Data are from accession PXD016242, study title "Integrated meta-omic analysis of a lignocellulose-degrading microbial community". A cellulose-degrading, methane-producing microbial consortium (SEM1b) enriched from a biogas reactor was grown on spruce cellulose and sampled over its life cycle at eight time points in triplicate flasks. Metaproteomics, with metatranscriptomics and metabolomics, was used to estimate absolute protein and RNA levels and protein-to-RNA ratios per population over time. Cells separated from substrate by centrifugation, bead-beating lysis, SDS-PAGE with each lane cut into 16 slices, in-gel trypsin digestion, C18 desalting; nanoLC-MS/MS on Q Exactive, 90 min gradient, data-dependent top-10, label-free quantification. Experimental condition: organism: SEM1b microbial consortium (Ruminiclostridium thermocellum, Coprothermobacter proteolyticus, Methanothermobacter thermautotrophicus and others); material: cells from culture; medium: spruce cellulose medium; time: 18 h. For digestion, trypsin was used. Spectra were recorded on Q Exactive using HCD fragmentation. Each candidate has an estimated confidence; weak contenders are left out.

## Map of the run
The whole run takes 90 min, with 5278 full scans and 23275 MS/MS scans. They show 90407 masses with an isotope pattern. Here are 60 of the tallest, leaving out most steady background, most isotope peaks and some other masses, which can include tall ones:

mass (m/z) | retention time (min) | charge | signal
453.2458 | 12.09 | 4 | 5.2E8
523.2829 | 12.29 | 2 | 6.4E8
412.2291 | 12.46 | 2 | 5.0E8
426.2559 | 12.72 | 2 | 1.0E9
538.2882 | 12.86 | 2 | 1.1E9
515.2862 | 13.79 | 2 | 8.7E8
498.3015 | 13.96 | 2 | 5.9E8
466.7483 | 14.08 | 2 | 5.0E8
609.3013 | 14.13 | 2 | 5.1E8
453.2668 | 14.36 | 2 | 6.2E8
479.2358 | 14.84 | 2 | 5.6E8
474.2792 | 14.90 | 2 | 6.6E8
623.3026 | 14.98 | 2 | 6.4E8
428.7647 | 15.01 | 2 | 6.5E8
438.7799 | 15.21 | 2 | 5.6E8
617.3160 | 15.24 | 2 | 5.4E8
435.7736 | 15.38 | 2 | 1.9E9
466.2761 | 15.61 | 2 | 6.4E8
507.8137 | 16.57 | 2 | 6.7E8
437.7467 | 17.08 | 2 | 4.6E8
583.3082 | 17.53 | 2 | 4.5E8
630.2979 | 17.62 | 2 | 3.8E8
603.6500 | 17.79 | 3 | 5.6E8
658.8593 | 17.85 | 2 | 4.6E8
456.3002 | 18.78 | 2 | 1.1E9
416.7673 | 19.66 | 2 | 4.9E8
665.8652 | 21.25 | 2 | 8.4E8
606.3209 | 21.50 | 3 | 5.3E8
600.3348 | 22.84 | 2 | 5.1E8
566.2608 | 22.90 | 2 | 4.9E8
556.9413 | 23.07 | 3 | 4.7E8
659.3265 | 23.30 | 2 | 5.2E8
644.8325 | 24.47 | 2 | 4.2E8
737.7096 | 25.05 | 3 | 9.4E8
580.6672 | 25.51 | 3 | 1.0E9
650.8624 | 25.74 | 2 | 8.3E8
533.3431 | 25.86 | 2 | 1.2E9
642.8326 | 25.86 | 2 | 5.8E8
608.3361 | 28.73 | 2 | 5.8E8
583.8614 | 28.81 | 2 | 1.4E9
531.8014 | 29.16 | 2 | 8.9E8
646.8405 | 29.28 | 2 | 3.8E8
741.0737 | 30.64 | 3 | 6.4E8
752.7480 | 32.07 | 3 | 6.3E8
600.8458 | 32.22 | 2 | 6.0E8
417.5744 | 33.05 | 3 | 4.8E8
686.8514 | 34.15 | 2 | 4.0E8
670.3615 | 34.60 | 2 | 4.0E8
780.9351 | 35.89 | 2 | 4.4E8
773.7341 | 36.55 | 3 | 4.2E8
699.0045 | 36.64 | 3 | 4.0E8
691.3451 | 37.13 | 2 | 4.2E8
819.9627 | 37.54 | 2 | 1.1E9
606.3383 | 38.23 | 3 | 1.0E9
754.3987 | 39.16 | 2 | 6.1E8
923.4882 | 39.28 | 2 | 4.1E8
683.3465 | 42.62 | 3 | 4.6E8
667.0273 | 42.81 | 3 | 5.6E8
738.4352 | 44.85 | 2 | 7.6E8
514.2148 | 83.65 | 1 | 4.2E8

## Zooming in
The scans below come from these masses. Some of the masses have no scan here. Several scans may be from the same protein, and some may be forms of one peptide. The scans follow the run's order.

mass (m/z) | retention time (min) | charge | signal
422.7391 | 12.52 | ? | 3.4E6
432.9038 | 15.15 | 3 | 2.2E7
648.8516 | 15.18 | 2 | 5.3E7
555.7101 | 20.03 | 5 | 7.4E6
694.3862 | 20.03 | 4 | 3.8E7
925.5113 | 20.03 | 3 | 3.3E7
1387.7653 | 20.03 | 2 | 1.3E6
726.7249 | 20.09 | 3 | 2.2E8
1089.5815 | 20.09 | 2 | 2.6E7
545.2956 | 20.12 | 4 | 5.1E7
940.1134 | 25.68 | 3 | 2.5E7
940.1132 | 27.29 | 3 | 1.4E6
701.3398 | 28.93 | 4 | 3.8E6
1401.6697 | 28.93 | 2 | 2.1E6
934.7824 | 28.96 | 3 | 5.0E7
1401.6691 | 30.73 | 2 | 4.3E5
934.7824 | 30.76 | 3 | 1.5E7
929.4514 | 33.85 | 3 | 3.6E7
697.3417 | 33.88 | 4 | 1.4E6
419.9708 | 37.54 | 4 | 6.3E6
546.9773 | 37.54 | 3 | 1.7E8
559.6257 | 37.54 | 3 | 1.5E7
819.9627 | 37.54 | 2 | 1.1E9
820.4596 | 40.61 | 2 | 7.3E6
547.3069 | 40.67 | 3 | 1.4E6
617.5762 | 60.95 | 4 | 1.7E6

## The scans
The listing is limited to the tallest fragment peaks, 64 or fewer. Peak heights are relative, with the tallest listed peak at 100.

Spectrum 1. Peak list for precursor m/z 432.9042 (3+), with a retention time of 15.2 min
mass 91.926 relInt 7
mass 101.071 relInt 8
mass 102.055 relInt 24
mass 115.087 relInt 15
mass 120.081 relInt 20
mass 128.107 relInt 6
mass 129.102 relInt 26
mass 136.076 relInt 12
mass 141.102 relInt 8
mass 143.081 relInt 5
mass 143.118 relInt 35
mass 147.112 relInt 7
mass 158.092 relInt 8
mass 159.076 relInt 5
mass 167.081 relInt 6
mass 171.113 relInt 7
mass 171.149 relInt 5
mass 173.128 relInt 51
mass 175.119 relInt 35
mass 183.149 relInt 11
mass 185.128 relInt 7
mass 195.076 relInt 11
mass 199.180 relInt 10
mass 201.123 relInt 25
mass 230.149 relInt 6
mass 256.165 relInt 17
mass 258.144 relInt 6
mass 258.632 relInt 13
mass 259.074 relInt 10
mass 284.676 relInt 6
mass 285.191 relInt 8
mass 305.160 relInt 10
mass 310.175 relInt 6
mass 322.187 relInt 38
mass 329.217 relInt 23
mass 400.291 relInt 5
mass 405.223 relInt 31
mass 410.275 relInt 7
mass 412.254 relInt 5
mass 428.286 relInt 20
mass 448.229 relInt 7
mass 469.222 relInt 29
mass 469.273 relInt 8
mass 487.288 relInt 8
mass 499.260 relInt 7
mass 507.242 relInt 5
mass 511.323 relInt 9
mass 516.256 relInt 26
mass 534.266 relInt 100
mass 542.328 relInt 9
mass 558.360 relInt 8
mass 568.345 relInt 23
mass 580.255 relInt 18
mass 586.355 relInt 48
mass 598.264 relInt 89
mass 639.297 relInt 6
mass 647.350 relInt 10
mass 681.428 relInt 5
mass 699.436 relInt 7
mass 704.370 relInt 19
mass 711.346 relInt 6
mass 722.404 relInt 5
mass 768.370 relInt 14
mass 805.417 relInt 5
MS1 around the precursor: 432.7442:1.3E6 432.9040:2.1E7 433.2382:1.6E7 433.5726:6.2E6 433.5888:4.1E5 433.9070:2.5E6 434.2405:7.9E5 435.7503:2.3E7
Interpreted peaks: 102.055 -> immonium E, 120.081 -> immonium F, 143.118 -> GI-CO internal, 158.092 -> y1-NH3, 159.076 -> TG internal, 171.113 -> GI internal, 173.128 -> TV-CO internal, 175.119 -> y1, 201.123 -> TV internal, 230.149 -> b2, 256.165 -> b5-H2O++, 258.144 -> VTG internal, 284.676 -> b6-H2O++, 305.160 -> y2-NH3, 322.187 -> y2, 329.217 -> b3, 400.291 -> a4, 405.223 -> y3-CH4SO, 410.275 -> b4-H2O, 428.286 -> b4, 469.222 -> y3, 511.323 -> b5-H2O, 534.266 -> y4-CH4SO, 558.360 -> a6, 568.345 -> b6-H2O, 580.255 -> y4-H2O, 586.355 -> b6, 598.264 -> y4, 647.350 -> y5-CH4SO, 681.428 -> b7-H2O, 699.436 -> b7, 704.370 -> y6-CH4SO, 711.346 -> y5, 768.370 -> y6, 805.417 -> y7-CH4SO
Likeliest peptide: KTVVTGIEM[+15.9949]FR
Est. probability: 99%
Could also be: none

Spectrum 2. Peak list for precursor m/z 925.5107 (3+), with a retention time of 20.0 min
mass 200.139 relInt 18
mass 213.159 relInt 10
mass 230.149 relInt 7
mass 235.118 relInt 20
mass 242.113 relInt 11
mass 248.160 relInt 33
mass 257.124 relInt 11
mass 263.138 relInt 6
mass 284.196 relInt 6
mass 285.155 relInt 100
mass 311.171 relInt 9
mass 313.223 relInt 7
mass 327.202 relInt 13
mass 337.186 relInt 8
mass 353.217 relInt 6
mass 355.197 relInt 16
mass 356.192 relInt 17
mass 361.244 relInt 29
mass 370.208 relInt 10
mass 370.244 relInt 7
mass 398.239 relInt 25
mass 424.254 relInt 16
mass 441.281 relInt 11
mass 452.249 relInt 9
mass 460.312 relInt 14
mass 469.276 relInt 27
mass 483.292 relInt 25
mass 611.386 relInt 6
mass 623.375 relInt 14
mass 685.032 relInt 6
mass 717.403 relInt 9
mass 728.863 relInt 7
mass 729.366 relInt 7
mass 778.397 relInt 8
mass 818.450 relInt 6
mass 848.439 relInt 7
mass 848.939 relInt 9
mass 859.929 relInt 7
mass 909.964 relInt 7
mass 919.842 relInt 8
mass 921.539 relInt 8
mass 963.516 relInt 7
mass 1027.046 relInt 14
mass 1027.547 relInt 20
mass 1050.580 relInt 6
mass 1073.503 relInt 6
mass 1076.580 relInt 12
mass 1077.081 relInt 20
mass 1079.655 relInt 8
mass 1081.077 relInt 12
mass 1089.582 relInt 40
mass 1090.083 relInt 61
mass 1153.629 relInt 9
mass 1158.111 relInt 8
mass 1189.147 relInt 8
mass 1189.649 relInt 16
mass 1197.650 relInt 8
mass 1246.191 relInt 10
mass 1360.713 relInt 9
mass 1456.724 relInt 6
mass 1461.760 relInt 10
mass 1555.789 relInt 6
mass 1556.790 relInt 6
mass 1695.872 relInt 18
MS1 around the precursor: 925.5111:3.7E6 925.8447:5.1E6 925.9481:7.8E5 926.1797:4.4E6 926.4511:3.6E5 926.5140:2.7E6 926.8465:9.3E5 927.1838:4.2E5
Interpreted peaks: 200.139 -> AK internal, 213.159 -> VL internal, 230.149 -> y2-H2O, 235.118 -> PH internal, 242.113 -> PGS internal, 248.160 -> y2, 263.138 -> VY internal, 284.196 -> VLA internal, 285.155 -> b3, 313.223 -> LAK internal, 355.197 -> PGSI internal, 361.244 -> y3, 370.208 -> KPGS internal, 370.244 -> a4, 398.239 -> b4, 441.281 -> a5, 452.249 -> b5-NH3, 460.312 -> y4, 469.276 -> b5, 483.292 -> PGSIK internal, 623.375 -> y5, 848.439 -> y14++, 848.939 -> y14++ 13C, 919.842 -> precursor-NH3+++, 921.539 -> y8, 1027.046 -> b19++, 1027.547 -> b19++ 13C, 1050.580 -> y9, 1076.580 -> b20++, 1077.081 -> b20++ 13C, 1079.655 -> b11, 1081.077 -> y19-NH3++, 1089.582 -> y19++, 1090.083 -> y19++ 13C, 1153.629 -> y20++, 1158.111 -> b21++, 1189.147 -> y21++, 1189.649 -> y21++ 13C, 1197.650 -> y10, 1360.713 -> y11, 1461.760 -> y12, 1695.872 -> y14
Likeliest peptide: GQVLAKPGSIKPHTYFEAQVYVLTK
Est. probability: 99%
Could also be: none

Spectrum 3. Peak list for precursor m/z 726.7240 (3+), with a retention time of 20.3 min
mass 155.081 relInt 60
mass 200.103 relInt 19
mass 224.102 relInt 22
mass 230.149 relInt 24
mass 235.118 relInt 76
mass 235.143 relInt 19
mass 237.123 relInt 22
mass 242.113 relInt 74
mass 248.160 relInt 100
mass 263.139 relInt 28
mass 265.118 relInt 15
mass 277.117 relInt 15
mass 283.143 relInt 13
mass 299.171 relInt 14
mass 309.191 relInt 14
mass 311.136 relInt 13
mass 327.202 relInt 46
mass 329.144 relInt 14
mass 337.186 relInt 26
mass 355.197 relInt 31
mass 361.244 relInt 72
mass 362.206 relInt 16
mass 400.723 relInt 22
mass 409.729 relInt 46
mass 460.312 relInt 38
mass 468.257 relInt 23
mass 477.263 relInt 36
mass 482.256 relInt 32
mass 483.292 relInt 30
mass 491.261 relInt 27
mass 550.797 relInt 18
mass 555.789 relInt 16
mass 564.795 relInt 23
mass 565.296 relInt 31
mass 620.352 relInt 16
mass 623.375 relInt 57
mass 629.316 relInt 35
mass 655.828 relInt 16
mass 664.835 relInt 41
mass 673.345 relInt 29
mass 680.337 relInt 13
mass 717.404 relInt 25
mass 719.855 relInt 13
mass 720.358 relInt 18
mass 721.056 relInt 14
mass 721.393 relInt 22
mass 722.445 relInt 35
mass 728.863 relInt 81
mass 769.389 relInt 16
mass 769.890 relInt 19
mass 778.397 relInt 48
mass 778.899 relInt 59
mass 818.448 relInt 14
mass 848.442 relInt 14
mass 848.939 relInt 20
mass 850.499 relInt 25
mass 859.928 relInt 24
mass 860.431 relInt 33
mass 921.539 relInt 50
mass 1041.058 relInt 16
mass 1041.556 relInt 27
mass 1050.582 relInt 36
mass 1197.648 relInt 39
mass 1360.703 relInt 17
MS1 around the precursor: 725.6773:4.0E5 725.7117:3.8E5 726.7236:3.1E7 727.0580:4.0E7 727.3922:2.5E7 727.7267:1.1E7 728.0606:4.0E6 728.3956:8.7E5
Relative to scan 2, this peptide measures about 596.36 Da lighter. Recurring here: scan 2's y3, y4, y5, y8, y9, y10, y11 and y14++. Moved by the same mass, divided by the ion's charge: scan 2's b11 to 483.292 (b5 here), b19++ to 728.863 (b13++ here), b20++ to 778.397 (b14++ here), b21++ to 859.928 (b15++ here).
Interpreted peaks: 155.081 -> b2, 200.103 -> AQ internal, 224.102 -> b3-H2O, 230.149 -> y2-H2O, 235.118 -> PH internal, 235.143 -> VY-CO internal, 237.123 -> TY-CO internal, 242.113 -> b3, 248.160 -> y2, 263.139 -> VY internal, 265.118 -> TY internal, 277.117 -> FE internal, 283.143 -> YF-CO internal, 299.171 -> AQV internal, 311.136 -> YF internal, 327.202 -> a4, 329.144 -> EAQ internal, 337.186 -> b4-H2O, 355.197 -> b4, 361.244 -> y3, 362.206 -> VYV internal, 400.723 -> b8-H2O++, 409.729 -> b8++, 460.312 -> y4, 482.256 -> b9-H2O++, 483.292 -> b5, 491.261 -> b9++, 555.789 -> b10-H2O++, 564.795 -> b10++, 565.296 -> b10++ 13C, 623.375 -> y5, 629.316 -> b11++, 655.828 -> b12-H2O++, 664.835 -> b12++, 717.404 -> b7, 719.855 -> b13-H2O++, 720.358 -> b13-H2O++ 13C, 722.445 -> y6, 728.863 -> b13++, 769.389 -> b14-H2O++, 769.890 -> b14-NH3++, 778.397 -> b14++, 778.899 -> b14++ 13C, 818.448 -> b8, 848.442 -> y14++, 848.939 -> y14++ 13C, 850.499 -> y7, 859.928 -> b15++, 860.431 -> b15++ 13C, 921.539 -> y8, 1041.058 -> y18++, 1041.556 -> y18++ 13C, 1050.582 -> y9, 1197.648 -> y10, 1360.703 -> y11
Likeliest peptide: PGSIKPHTYFEAQVYVLTK
Est. probability: 99%
Could also be: none

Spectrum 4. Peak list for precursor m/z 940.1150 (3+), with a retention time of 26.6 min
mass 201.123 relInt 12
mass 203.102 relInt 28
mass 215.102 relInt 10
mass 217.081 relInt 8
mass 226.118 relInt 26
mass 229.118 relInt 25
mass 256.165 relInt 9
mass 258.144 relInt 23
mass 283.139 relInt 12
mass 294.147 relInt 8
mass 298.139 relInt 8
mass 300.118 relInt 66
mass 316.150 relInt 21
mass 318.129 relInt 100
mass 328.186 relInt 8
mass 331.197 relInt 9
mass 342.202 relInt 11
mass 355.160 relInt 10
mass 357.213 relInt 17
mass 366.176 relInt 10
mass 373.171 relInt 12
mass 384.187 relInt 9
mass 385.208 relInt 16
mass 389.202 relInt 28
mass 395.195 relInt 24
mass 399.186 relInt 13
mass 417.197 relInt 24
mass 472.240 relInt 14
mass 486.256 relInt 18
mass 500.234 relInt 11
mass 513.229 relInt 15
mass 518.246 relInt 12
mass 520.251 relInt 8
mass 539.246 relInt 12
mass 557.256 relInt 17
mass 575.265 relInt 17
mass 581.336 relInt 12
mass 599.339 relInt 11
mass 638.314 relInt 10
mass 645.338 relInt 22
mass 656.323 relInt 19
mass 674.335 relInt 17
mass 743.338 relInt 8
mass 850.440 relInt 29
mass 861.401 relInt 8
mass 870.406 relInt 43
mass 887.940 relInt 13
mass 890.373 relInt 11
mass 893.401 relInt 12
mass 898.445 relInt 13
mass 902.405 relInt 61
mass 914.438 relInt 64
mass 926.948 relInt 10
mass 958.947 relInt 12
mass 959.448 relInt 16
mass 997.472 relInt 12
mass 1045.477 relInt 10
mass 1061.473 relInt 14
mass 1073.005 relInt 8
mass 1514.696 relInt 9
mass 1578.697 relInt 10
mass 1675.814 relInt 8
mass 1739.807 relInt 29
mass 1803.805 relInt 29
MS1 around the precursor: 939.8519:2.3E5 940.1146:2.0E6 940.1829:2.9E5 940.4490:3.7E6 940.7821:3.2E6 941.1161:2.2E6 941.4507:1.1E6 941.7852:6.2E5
Interpreted peaks: 201.123 -> VT internal, 203.102 -> b2, 215.102 -> DV internal, 217.081 -> TD internal, 226.118 -> PQ internal, 229.118 -> VE internal, 256.165 -> GVV internal, 258.144 -> VTG internal, 283.139 -> PQG internal, 294.147 -> y2, 298.139 -> TDV-H2O internal, 300.118 -> b3-H2O, 316.150 -> TDV internal, 318.129 -> b3, 328.186 -> VVE internal, 331.197 -> y3-CH4SO, 342.202 -> VEL internal, 357.213 -> VTGV internal, 366.176 -> DHI internal, 373.171 -> DVTG internal, 384.187 -> PQGT internal, 385.208 -> GVVE internal, 389.202 -> a4, 395.195 -> y3, 399.186 -> b4-H2O, 417.197 -> b4, 500.234 -> b5-H2O, 513.229 -> PQGTE internal, 518.246 -> b5, 520.251 -> PGDHI internal, 557.256 -> b6-H2O, 575.265 -> b6, 581.336 -> y5-CH4SO, 645.338 -> y5, 656.323 -> b7-H2O, 674.335 -> b7, 743.338 -> y6-NH3, 850.440 -> y8-CH4SO, 870.406 -> y16-CH4SO++, 893.401 -> y16-H2O++, 902.405 -> y16++, 914.438 -> y8, 926.948 -> y17-CH4SO++, 958.947 -> y17++, 959.448 -> y17++ 13C, 997.472 -> y9-CH4SO, 1061.473 -> y9, 1073.005 -> y19++, 1514.696 -> y14-CH4SO, 1578.697 -> y14, 1739.807 -> y16-CH4SO, 1803.805 -> y16
Likeliest peptide: TTDVTGVVELPQGTEMVM[+15.9949]PGDHITM[+15.9949]K
Est. probability: 50%
Could also be: TTDVTGVVELPQGTEM[+15.9949]VMPGDHITM[+15.9949]K, 45%

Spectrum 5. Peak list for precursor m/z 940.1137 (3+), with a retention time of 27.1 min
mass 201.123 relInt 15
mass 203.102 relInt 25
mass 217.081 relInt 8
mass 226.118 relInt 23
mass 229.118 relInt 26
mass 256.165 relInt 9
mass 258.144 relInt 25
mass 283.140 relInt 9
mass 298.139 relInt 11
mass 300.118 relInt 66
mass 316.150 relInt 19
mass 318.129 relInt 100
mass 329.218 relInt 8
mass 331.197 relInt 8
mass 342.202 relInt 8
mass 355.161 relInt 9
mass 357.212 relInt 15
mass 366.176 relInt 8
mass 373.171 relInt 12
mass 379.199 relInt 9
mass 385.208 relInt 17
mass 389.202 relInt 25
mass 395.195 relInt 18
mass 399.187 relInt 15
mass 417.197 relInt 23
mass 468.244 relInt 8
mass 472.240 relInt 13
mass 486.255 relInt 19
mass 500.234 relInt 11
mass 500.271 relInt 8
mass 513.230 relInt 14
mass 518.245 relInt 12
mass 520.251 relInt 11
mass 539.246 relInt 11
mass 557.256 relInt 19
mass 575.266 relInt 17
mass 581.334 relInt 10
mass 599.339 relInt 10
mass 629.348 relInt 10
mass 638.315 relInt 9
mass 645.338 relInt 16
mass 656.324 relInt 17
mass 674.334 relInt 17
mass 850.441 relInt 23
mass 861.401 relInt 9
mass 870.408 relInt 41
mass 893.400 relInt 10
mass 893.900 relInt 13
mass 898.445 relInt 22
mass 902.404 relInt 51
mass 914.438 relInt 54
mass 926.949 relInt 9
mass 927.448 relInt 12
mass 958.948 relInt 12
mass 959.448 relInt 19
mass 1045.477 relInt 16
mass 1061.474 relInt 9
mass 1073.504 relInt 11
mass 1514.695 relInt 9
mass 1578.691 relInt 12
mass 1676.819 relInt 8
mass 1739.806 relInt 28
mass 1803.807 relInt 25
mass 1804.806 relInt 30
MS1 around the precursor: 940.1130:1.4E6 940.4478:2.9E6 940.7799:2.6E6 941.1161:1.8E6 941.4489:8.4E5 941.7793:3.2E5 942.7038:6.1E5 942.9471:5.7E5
Interpreted peaks: 201.123 -> VT internal, 203.102 -> b2, 217.081 -> TD internal, 226.118 -> PQ internal, 229.118 -> VE internal, 256.165 -> GVV internal, 258.144 -> VTG internal, 283.140 -> PQG internal, 298.139 -> TDV-H2O internal, 300.118 -> b3-H2O, 316.150 -> TDV internal, 318.129 -> b3, 331.197 -> y3-CH4SO, 342.202 -> VEL internal, 357.212 -> VTGV internal, 366.176 -> DHI internal, 373.171 -> DVTG internal, 385.208 -> GVVE internal, 389.202 -> a4, 395.195 -> y3, 399.187 -> b4-H2O, 417.197 -> b4, 468.244 -> ELPQ internal, 500.234 -> b5-H2O, 513.230 -> PQGTE internal, 518.245 -> b5, 520.251 -> PGDHI internal, 557.256 -> b6-H2O, 575.266 -> b6, 645.338 -> y5, 656.324 -> b7-H2O, 674.334 -> b7, 850.441 -> y8-CH4SO, 870.408 -> y16-CH4SO++, 893.400 -> y16-H2O++, 893.900 -> y16-NH3++, 902.404 -> y16++, 914.438 -> y8, 926.949 -> y17-CH4SO++, 927.448 -> y17-CH4SO++ 13C, 958.948 -> y17++, 959.448 -> y17++ 13C, 1045.477 -> y9, 1514.695 -> y14-CH4SO, 1578.691 -> y14, 1739.806 -> y16-CH4SO, 1803.807 -> y16, 1804.806 -> y16 13C
Likeliest peptide: TTDVTGVVELPQGTEM[+15.9949]VMPGDHITM[+15.9949]K
Est. probability: 65%
Could also be: TTDVTGVVELPQGTEMVM[+15.9949]PGDHITM[+15.9949]K, 25%

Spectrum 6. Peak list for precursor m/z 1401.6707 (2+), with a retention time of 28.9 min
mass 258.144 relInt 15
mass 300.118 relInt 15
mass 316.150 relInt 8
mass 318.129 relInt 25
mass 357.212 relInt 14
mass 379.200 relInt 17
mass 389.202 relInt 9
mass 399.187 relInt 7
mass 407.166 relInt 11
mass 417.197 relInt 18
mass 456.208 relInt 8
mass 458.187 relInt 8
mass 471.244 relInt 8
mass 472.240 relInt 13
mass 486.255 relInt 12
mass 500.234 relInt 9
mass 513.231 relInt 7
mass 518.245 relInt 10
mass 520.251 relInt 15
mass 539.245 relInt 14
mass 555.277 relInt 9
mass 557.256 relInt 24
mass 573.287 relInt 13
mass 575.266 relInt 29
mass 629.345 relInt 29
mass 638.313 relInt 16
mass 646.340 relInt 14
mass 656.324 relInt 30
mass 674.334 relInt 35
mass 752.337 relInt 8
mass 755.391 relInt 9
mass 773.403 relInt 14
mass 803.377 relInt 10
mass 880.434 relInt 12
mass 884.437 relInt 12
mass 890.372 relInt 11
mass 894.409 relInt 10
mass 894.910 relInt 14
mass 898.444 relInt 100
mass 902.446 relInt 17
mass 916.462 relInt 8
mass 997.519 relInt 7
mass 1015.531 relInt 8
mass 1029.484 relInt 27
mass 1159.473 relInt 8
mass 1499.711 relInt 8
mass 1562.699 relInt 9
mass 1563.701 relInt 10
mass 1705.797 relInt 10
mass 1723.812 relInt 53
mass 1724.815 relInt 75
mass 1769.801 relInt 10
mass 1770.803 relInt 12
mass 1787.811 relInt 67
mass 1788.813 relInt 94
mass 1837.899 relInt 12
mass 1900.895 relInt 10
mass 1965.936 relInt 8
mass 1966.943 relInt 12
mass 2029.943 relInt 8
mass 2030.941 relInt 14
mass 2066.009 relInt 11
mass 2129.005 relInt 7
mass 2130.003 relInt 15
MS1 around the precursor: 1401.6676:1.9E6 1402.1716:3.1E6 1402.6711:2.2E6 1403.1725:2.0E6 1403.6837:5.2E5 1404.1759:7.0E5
Interpreted peaks: 258.144 -> VTG internal, 300.118 -> b3-H2O, 316.150 -> TDV internal, 318.129 -> b3, 357.212 -> VTGV internal, 379.200 -> y3, 389.202 -> a4, 399.187 -> b4-H2O, 407.166 -> PGDH internal, 417.197 -> b4, 500.234 -> b5-H2O, 513.231 -> PQGTE internal, 518.245 -> b5, 520.251 -> PGDHI internal, 557.256 -> b6-H2O, 575.266 -> b6, 629.345 -> y5, 646.340 -> a7, 656.324 -> b7-H2O, 674.334 -> b7, 755.391 -> b8-H2O, 773.403 -> b8, 880.434 -> y8-H2O, 884.437 -> b9-H2O, 894.409 -> y16++, 894.910 -> y16++ 13C, 898.444 -> y8, 902.446 -> b9, 997.519 -> b10-H2O, 1015.531 -> b10, 1029.484 -> y9, 1562.699 -> y14, 1563.701 -> y14 13C, 1723.812 -> y16-CH4SO, 1724.815 -> y16-CH4SO 13C, 1769.801 -> y16-H2O, 1770.803 -> y16-H2O 13C, 1787.811 -> y16, 1788.813 -> y16 13C, 1900.895 -> y17, 1965.936 -> y18-CH4SO, 1966.943 -> y18-CH4SO 13C, 2029.943 -> y18, 2030.941 -> y18 13C, 2129.005 -> y19, 2130.003 -> y19 13C
Likeliest peptide: TTDVTGVVELPQGTEM[+15.9949]VMPGDHITMK
Est. probability: 98%
Could also be: none

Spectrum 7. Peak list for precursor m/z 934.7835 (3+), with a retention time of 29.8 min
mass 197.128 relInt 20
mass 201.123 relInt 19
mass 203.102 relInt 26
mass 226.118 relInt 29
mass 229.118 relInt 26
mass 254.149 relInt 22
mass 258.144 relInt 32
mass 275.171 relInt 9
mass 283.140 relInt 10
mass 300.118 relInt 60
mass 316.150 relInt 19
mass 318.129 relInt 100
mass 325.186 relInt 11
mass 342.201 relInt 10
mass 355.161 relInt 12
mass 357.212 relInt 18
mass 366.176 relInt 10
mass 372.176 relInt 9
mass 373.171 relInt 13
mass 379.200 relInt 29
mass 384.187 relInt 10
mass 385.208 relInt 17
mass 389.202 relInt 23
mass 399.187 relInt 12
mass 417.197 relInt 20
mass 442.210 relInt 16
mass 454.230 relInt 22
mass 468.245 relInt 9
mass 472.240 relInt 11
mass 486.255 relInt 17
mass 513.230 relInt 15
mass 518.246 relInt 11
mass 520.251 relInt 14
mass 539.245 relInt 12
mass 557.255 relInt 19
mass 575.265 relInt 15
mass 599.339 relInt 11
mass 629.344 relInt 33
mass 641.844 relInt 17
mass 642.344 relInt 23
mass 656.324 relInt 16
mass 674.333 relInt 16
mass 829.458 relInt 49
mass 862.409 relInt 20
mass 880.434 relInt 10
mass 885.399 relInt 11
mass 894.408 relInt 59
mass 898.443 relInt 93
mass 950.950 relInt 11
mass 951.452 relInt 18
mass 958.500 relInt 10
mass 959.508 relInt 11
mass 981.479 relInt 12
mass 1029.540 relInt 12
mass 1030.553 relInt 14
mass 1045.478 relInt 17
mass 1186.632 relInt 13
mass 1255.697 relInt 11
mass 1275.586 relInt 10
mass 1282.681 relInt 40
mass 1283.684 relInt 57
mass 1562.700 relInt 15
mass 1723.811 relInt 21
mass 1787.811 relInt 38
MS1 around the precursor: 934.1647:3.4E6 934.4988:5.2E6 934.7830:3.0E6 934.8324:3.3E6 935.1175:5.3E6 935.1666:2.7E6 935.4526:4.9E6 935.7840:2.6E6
Same neutral mass as scan 6, in a different charge state. A modification may sit on another residue here, which would move the fragments between the two sites. Recurring here: that scan's b6, b7, y3, y5, y8, y14, y16 and y16++.
Interpreted peaks: 201.123 -> VT internal, 203.102 -> b2, 226.118 -> PQ internal, 229.118 -> VE internal, 258.144 -> VTG internal, 283.140 -> PQG internal, 300.118 -> b3-H2O, 316.150 -> TDV internal, 318.129 -> b3, 342.201 -> VEL internal, 357.212 -> VTGV internal, 366.176 -> DHI internal, 373.171 -> DVTG internal, 379.200 -> y3, 384.187 -> PQGT internal, 385.208 -> GVVE internal, 389.202 -> a4, 399.187 -> b4-H2O, 417.197 -> b4, 468.245 -> ELPQ internal, 513.230 -> PQGTE internal, 518.246 -> b5, 520.251 -> PGDHI internal, 557.255 -> b6-H2O, 575.265 -> b6, 629.344 -> y5, 656.324 -> b7-H2O, 674.333 -> b7, 862.409 -> y16-CH4SO++, 880.434 -> y8-H2O, 885.399 -> y16-H2O++, 894.408 -> y16++, 898.443 -> y8, 950.950 -> y17++, 951.452 -> y17++ 13C, 981.479 -> y9-CH4SO, 1045.478 -> y9, 1275.586 -> y11, 1562.700 -> y14, 1723.811 -> y16-CH4SO, 1787.811 -> y16
Likeliest peptide: TTDVTGVVELPQGTEMVM[+15.9949]PGDHITMK
Est. probability: 95%
Could also be: none
Another precursor seems to contribute: VPVSTKEELSLAYTPGVAEPC[+57.0215]LAIQK (3+), giving 197.128 -> b2, 275.171 -> y2, 829.458 -> y7, 958.500 -> y8, 1029.540 -> y9, 1282.681 -> y12

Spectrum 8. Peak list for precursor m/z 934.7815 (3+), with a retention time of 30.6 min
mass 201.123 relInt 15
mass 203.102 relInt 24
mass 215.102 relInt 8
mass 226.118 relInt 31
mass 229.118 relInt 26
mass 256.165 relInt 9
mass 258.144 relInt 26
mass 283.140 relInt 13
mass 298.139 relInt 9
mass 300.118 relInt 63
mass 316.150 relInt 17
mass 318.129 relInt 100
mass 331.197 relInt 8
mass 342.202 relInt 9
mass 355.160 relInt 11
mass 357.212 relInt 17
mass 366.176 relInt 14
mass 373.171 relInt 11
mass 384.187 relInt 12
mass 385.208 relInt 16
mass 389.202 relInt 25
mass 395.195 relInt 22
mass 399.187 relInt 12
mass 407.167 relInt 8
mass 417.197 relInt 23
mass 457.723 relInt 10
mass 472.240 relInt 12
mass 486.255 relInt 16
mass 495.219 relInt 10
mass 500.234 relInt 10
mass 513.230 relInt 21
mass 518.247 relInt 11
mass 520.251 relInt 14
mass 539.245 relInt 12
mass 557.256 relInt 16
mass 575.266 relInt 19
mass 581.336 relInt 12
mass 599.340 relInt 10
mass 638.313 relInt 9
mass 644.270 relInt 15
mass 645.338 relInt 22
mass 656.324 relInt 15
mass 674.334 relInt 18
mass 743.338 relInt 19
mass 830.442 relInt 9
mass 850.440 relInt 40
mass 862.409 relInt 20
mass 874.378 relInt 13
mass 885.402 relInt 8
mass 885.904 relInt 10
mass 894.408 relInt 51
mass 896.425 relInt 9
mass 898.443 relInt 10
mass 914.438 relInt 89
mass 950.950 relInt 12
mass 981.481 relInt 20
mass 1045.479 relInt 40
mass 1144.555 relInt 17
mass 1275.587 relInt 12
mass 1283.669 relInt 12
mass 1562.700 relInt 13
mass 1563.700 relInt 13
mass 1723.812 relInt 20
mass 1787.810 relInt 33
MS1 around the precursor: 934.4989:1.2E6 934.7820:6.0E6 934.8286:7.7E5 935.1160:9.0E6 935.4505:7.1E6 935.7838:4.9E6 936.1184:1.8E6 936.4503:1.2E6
The same neutral mass as scan 6, in a different charge state, but 2 min later. A modification may sit on another residue here, which would move the fragments between the two sites. The peaks in common include that scan's b3, b4, b5, b6, b7, y14, y16 and y16++.
Interpreted peaks: 201.123 -> VT internal, 203.102 -> b2, 215.102 -> DV internal, 226.118 -> PQ internal, 229.118 -> VE internal, 256.165 -> GVV internal, 258.144 -> VTG internal, 283.140 -> PQG internal, 298.139 -> TDV-H2O internal, 300.118 -> b3-H2O, 316.150 -> TDV internal, 318.129 -> b3, 331.197 -> y3-CH4SO, 342.202 -> VEL internal, 357.212 -> VTGV internal, 366.176 -> DHI internal, 373.171 -> DVTG internal, 384.187 -> PQGT internal, 385.208 -> GVVE internal, 389.202 -> a4, 395.195 -> y3, 399.187 -> b4-H2O, 407.167 -> PGDH internal, 417.197 -> b4, 457.723 -> y8++, 500.234 -> b5-H2O, 513.230 -> PQGTE internal, 518.247 -> b5, 520.251 -> PGDHI internal, 557.256 -> b6-H2O, 575.266 -> b6, 581.336 -> y5-CH4SO, 644.270 -> PQGTEM internal, 645.338 -> y5, 656.324 -> b7-H2O, 674.334 -> b7, 743.338 -> y6-NH3, 850.440 -> y8-CH4SO, 862.409 -> y16-CH4SO++, 885.402 -> y16-H2O++, 885.904 -> y16-H2O++ 13C, 894.408 -> y16++, 896.425 -> y8-H2O, 914.438 -> y8, 950.950 -> y17++, 981.481 -> y9-CH4SO, 1045.479 -> y9, 1144.555 -> y10, 1275.587 -> y11, 1562.700 -> y14, 1563.700 -> y14 13C, 1723.812 -> y16-CH4SO, 1787.810 -> y16
Likeliest peptide: TTDVTGVVELPQGTEMVMPGDHITM[+15.9949]K
Est. probability: 99%
Could also be: none

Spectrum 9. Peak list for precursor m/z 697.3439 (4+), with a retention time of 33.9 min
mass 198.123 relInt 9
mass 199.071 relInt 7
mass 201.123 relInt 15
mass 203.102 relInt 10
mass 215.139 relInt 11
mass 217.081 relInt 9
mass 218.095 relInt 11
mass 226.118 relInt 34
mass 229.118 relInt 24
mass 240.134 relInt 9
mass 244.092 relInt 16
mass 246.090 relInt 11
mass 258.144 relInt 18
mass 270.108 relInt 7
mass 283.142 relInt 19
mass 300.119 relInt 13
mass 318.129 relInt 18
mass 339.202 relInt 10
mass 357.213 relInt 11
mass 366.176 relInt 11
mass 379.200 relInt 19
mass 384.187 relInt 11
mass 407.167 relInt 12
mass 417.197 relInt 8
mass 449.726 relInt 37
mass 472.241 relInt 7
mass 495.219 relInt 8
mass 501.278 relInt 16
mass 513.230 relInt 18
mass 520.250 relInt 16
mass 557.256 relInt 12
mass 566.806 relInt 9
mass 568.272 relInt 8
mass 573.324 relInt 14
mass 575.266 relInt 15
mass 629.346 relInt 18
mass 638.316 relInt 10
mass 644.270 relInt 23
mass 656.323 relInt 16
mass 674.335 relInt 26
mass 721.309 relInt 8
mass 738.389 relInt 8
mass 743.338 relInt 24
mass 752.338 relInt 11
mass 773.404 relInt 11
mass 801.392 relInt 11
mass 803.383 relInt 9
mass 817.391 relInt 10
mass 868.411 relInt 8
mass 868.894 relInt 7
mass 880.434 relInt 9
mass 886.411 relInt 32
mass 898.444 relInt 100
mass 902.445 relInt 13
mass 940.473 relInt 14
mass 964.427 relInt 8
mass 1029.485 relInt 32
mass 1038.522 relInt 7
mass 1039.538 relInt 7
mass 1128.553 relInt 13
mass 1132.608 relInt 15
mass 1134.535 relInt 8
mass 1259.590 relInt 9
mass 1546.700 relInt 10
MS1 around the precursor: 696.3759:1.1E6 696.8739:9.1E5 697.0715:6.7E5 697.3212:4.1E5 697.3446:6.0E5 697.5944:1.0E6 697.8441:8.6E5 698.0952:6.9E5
Relative to scan 8, this peptide measures about 15.98 Da lighter. Shared peaks include scan 8's b2, b3, b4, b6 and b7. Moved by the same mass, divided by the ion's charge: that scan's y8 to 898.444, y8++ to 449.726, y9 to 1029.485, y10 to 1128.553, y11 to 1259.590.
Interpreted peaks: 198.123 -> PQ-CO internal, 199.071 -> TD-H2O internal, 201.123 -> VT internal, 203.102 -> b2, 215.139 -> IT internal, 217.081 -> TD internal, 226.118 -> PQ internal, 229.118 -> VE internal, 240.134 -> VTG-H2O internal, 258.144 -> VTG internal, 270.108 -> PGD internal, 283.142 -> PQG internal, 300.119 -> b3-H2O, 318.129 -> b3, 339.202 -> LPQ internal, 357.213 -> VTGV internal, 366.176 -> DHI internal, 379.200 -> y3, 384.187 -> PQGT internal, 407.167 -> PGDH internal, 417.197 -> b4, 449.726 -> y8++, 513.230 -> PQGTE internal, 520.250 -> PGDHI internal, 557.256 -> b6-H2O, 575.266 -> b6, 629.346 -> y5, 644.270 -> PQGTEM internal, 656.323 -> b7-H2O, 674.335 -> b7, 773.404 -> b8, 801.392 -> y7, 880.434 -> y8-H2O, 886.411 -> y16++, 898.444 -> y8, 902.445 -> b9, 1029.485 -> y9, 1128.553 -> y10, 1259.590 -> y11, 1546.700 -> y14
Likeliest peptide: TTDVTGVVELPQGTEMVMPGDHITMK
Est. probability: 99%
Could also be: none

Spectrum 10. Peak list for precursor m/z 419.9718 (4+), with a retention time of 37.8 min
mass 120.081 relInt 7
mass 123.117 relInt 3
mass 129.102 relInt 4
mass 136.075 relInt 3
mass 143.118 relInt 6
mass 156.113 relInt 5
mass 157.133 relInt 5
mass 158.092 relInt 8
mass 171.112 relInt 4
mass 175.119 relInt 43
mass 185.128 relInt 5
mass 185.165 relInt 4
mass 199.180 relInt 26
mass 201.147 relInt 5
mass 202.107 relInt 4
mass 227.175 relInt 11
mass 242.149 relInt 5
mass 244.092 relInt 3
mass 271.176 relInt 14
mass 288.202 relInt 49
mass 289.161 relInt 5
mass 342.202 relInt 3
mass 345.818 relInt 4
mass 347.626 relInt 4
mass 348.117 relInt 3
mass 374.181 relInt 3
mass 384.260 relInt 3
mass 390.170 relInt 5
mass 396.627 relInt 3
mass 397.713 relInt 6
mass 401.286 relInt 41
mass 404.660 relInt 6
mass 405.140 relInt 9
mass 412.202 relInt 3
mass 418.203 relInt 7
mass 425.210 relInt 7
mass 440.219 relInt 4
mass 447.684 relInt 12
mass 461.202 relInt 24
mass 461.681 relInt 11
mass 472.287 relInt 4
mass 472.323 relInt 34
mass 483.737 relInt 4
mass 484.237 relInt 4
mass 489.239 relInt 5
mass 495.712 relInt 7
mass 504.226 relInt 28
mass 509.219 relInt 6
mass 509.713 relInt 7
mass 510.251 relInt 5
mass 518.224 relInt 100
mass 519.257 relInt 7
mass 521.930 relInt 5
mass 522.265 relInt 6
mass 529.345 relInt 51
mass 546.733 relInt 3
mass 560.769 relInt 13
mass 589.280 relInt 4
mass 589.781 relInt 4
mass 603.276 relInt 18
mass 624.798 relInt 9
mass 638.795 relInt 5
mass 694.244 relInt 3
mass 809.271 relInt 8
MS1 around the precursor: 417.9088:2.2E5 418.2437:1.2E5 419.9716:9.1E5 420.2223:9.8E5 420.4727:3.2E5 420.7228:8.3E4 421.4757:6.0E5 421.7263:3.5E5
Interpreted peaks: 143.118 -> AV-CO internal, 157.133 -> AL-CO internal, 158.092 -> y1-NH3, 171.112 -> AV internal, 175.119 -> y1, 185.128 -> AL internal, 199.180 -> a2, 201.147 -> y3++, 227.175 -> b2, 242.149 -> AVA internal, 244.092 -> DQ internal, 271.176 -> y2-NH3, 288.202 -> y2, 342.202 -> b3, 384.260 -> y3-NH3, 401.286 -> y3, 472.323 -> y4, 483.737 -> y9++, 484.237 -> y9++ 13C, 510.251 -> y10-H2O++, 519.257 -> y10++, 529.345 -> y5
Likeliest peptide: LLDQAVAGDNIGALLR with a calcium ion in place of two protons (+37.947 Da) (unlocalised)
Est. probability: 90%
Could also be: none

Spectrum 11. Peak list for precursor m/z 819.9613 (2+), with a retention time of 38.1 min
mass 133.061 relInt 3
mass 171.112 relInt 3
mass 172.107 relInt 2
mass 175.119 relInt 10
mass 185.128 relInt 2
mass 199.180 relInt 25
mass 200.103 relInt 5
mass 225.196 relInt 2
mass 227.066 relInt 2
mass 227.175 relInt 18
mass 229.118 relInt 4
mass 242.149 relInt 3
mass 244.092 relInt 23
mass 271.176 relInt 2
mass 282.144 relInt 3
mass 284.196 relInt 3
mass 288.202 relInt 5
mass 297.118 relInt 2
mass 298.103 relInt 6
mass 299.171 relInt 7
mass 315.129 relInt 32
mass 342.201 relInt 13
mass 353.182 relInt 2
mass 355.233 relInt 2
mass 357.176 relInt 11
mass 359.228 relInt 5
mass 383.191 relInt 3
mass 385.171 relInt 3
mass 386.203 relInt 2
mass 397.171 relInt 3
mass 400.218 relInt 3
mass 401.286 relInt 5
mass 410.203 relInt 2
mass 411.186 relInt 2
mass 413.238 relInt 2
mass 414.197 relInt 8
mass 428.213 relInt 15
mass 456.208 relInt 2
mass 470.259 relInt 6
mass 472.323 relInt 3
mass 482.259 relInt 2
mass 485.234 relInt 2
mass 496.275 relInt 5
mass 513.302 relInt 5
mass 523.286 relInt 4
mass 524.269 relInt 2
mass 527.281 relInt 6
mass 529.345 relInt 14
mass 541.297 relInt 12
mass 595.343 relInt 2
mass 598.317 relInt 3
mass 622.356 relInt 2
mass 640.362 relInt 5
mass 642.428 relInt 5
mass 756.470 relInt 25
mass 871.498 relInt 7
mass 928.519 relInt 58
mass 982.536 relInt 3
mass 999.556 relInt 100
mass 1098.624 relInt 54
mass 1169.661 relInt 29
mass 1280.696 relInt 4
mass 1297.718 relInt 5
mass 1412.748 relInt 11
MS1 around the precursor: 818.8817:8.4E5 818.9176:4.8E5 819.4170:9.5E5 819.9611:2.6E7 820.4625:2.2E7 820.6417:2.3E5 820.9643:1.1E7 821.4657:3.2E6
Compared with scan 10, this peptide measures about 37.95 Da lighter. The peaks in common include scan 10's b2, b3, y1, y2, y3, y4 and y5.
Interpreted peaks: 171.112 -> AV internal, 172.107 -> QA-CO internal, 175.119 -> y1, 185.128 -> AL internal, 199.180 -> a2, 200.103 -> QA internal, 227.175 -> b2, 229.118 -> LD internal, 242.149 -> AVA internal, 244.092 -> DQ internal, 271.176 -> y2-NH3, 288.202 -> y2, 299.171 -> QAV internal, 315.129 -> DQA internal, 342.201 -> b3, 355.233 -> IGAL internal, 357.176 -> LDQ internal, 401.286 -> y3, 414.197 -> DQAV internal, 428.213 -> LDQA internal, 470.259 -> b4, 472.323 -> y4, 513.302 -> a5, 523.286 -> b5-H2O, 524.269 -> b5-NH3, 529.345 -> y5, 541.297 -> b5, 622.356 -> b6-H2O, 640.362 -> b6, 642.428 -> y6, 756.470 -> y7, 871.498 -> y8, 928.519 -> y9, 982.536 -> y10-NH3, 999.556 -> y10, 1098.624 -> y11, 1169.661 -> y12, 1280.696 -> y13-NH3, 1297.718 -> y13, 1412.748 -> y14
Likeliest peptide: LLDQAVAGDNIGALLR
Est. probability: 99%
Could also be: none

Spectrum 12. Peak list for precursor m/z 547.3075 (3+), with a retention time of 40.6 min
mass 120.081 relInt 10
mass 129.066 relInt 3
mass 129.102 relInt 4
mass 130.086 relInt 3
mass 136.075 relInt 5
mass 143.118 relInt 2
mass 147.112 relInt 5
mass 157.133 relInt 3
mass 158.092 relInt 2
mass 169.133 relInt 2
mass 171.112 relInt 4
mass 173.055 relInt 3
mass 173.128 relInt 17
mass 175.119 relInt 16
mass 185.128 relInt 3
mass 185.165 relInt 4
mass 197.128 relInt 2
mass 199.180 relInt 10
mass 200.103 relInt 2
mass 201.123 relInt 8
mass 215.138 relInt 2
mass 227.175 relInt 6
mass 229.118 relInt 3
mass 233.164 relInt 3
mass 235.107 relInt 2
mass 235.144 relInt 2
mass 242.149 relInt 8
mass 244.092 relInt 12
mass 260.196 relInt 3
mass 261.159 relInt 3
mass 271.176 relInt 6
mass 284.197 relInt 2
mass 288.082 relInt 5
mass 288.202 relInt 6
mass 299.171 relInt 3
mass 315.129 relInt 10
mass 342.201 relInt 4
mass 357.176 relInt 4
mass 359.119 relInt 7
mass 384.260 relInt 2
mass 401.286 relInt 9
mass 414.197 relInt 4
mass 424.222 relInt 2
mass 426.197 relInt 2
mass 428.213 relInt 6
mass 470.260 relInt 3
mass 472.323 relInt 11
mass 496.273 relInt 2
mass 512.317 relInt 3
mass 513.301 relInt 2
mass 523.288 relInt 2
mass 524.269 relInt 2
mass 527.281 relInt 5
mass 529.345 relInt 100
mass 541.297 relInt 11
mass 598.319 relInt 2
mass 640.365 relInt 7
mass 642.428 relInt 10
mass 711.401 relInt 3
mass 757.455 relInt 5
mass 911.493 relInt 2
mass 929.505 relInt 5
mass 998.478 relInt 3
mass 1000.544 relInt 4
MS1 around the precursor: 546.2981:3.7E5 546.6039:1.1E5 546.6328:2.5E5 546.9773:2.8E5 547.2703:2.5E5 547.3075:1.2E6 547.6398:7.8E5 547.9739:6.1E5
Against scan 11, the neutral mass is about 0.99 Da heavier. The peaks in common include that scan's b5, b6, y1, y2, y3, y4, y5 and y6. Moved by the same mass: scan 11's y7 to 757.455, y9 to 929.505, y10 to 1000.544.
Interpreted peaks: 129.066 -> AG internal, 143.118 -> AV-CO internal, 157.133 -> AL-CO internal, 158.092 -> y1-NH3, 171.112 -> AV internal, 173.055 -> GD internal, 175.119 -> y1, 185.128 -> AL internal, 199.180 -> a2, 200.103 -> QA internal, 201.123 -> LD-CO internal, 227.175 -> b2, 229.118 -> LD internal, 242.149 -> AVA internal, 244.092 -> DQ internal, 271.176 -> y2-NH3, 288.082 -> GDN[+0.9840] internal, 288.202 -> y2, 299.171 -> QAV internal, 315.129 -> DQA internal, 342.201 -> b3, 357.176 -> LDQ internal, 359.119 -> AGDN[+0.9840] internal, 384.260 -> y3-NH3, 401.286 -> y3, 414.197 -> DQAV internal, 428.213 -> LDQA internal, 470.260 -> b4, 472.323 -> y4, 512.317 -> y5-NH3, 513.301 -> a5, 523.288 -> b5-H2O, 524.269 -> b5-NH3, 529.345 -> y5, 541.297 -> b5, 640.365 -> b6, 642.428 -> y6, 711.401 -> b7, 757.455 -> y7, 911.493 -> y9-H2O, 929.505 -> y9, 998.478 -> b10, 1000.544 -> y10
Likeliest peptide: LLDQAVAGDN[+0.9840]IGALLR
Est. probability: 99%
Could also be: none

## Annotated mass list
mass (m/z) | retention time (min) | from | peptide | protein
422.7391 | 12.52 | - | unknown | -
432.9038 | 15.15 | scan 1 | KTVVTGIEM[+15.9949]FR | tuf
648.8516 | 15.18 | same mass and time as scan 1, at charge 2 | KTVVTGIEM[+15.9949]FR | tuf
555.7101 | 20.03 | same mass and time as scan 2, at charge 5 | GQVLAKPGSIKPHTYFEAQVYVLTK | tuf
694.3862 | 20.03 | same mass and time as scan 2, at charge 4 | GQVLAKPGSIKPHTYFEAQVYVLTK | tuf
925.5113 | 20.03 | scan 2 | GQVLAKPGSIKPHTYFEAQVYVLTK | tuf
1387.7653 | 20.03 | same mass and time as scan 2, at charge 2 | GQVLAKPGSIKPHTYFEAQVYVLTK | tuf
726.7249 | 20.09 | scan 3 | PGSIKPHTYFEAQVYVLTK | tuf
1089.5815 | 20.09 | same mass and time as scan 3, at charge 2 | PGSIKPHTYFEAQVYVLTK | tuf
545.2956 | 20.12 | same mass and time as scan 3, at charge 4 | PGSIKPHTYFEAQVYVLTK | tuf
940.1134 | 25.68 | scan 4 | TTDVTGVVELPQGTEMVM[+15.9949]PGDHITM[+15.9949]K (site uncertain) | tuf
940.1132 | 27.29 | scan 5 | TTDVTGVVELPQGTEM[+15.9949]VMPGDHITM[+15.9949]K (site uncertain) | tuf
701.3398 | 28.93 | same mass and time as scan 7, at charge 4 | TTDVTGVVELPQGTEMVM[+15.9949]PGDHITMK | tuf
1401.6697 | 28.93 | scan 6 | TTDVTGVVELPQGTEM[+15.9949]VMPGDHITMK | tuf
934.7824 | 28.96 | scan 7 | TTDVTGVVELPQGTEMVM[+15.9949]PGDHITMK | tuf
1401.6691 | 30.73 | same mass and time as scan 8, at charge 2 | TTDVTGVVELPQGTEMVMPGDHITM[+15.9949]K | tuf
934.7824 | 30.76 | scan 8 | TTDVTGVVELPQGTEMVMPGDHITM[+15.9949]K | tuf
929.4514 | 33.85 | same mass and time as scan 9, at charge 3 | TTDVTGVVELPQGTEMVMPGDHITMK | tuf
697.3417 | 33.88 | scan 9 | TTDVTGVVELPQGTEMVMPGDHITMK | tuf
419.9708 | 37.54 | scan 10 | LLDQAVAGDNIGALLR plus a calcium ion in place of two protons (+37.947 Da), site not determined | tuf
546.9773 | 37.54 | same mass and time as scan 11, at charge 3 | LLDQAVAGDNIGALLR | tuf
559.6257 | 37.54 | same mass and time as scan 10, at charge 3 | LLDQAVAGDNIGALLR, carrying a calcium ion in place of two protons (+37.947 Da) at an undetermined site | tuf
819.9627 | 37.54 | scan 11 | LLDQAVAGDNIGALLR | tuf
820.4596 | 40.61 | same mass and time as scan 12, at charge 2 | LLDQAVAGDN[+0.9840]IGALLR | tuf
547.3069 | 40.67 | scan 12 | LLDQAVAGDN[+0.9840]IGALLR | tuf
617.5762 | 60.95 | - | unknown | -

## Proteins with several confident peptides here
- Scans 1, 2, 3, 4, 5, 6, 7, 8, 9, 10, 11 and 12: 5 peptides of Elongation factor Tu (tuf, A3DJ00, Acetivibrio thermocellus). These scans cover residues 259-269, 271-286, 296-320 and 341-366 of its 400 residues.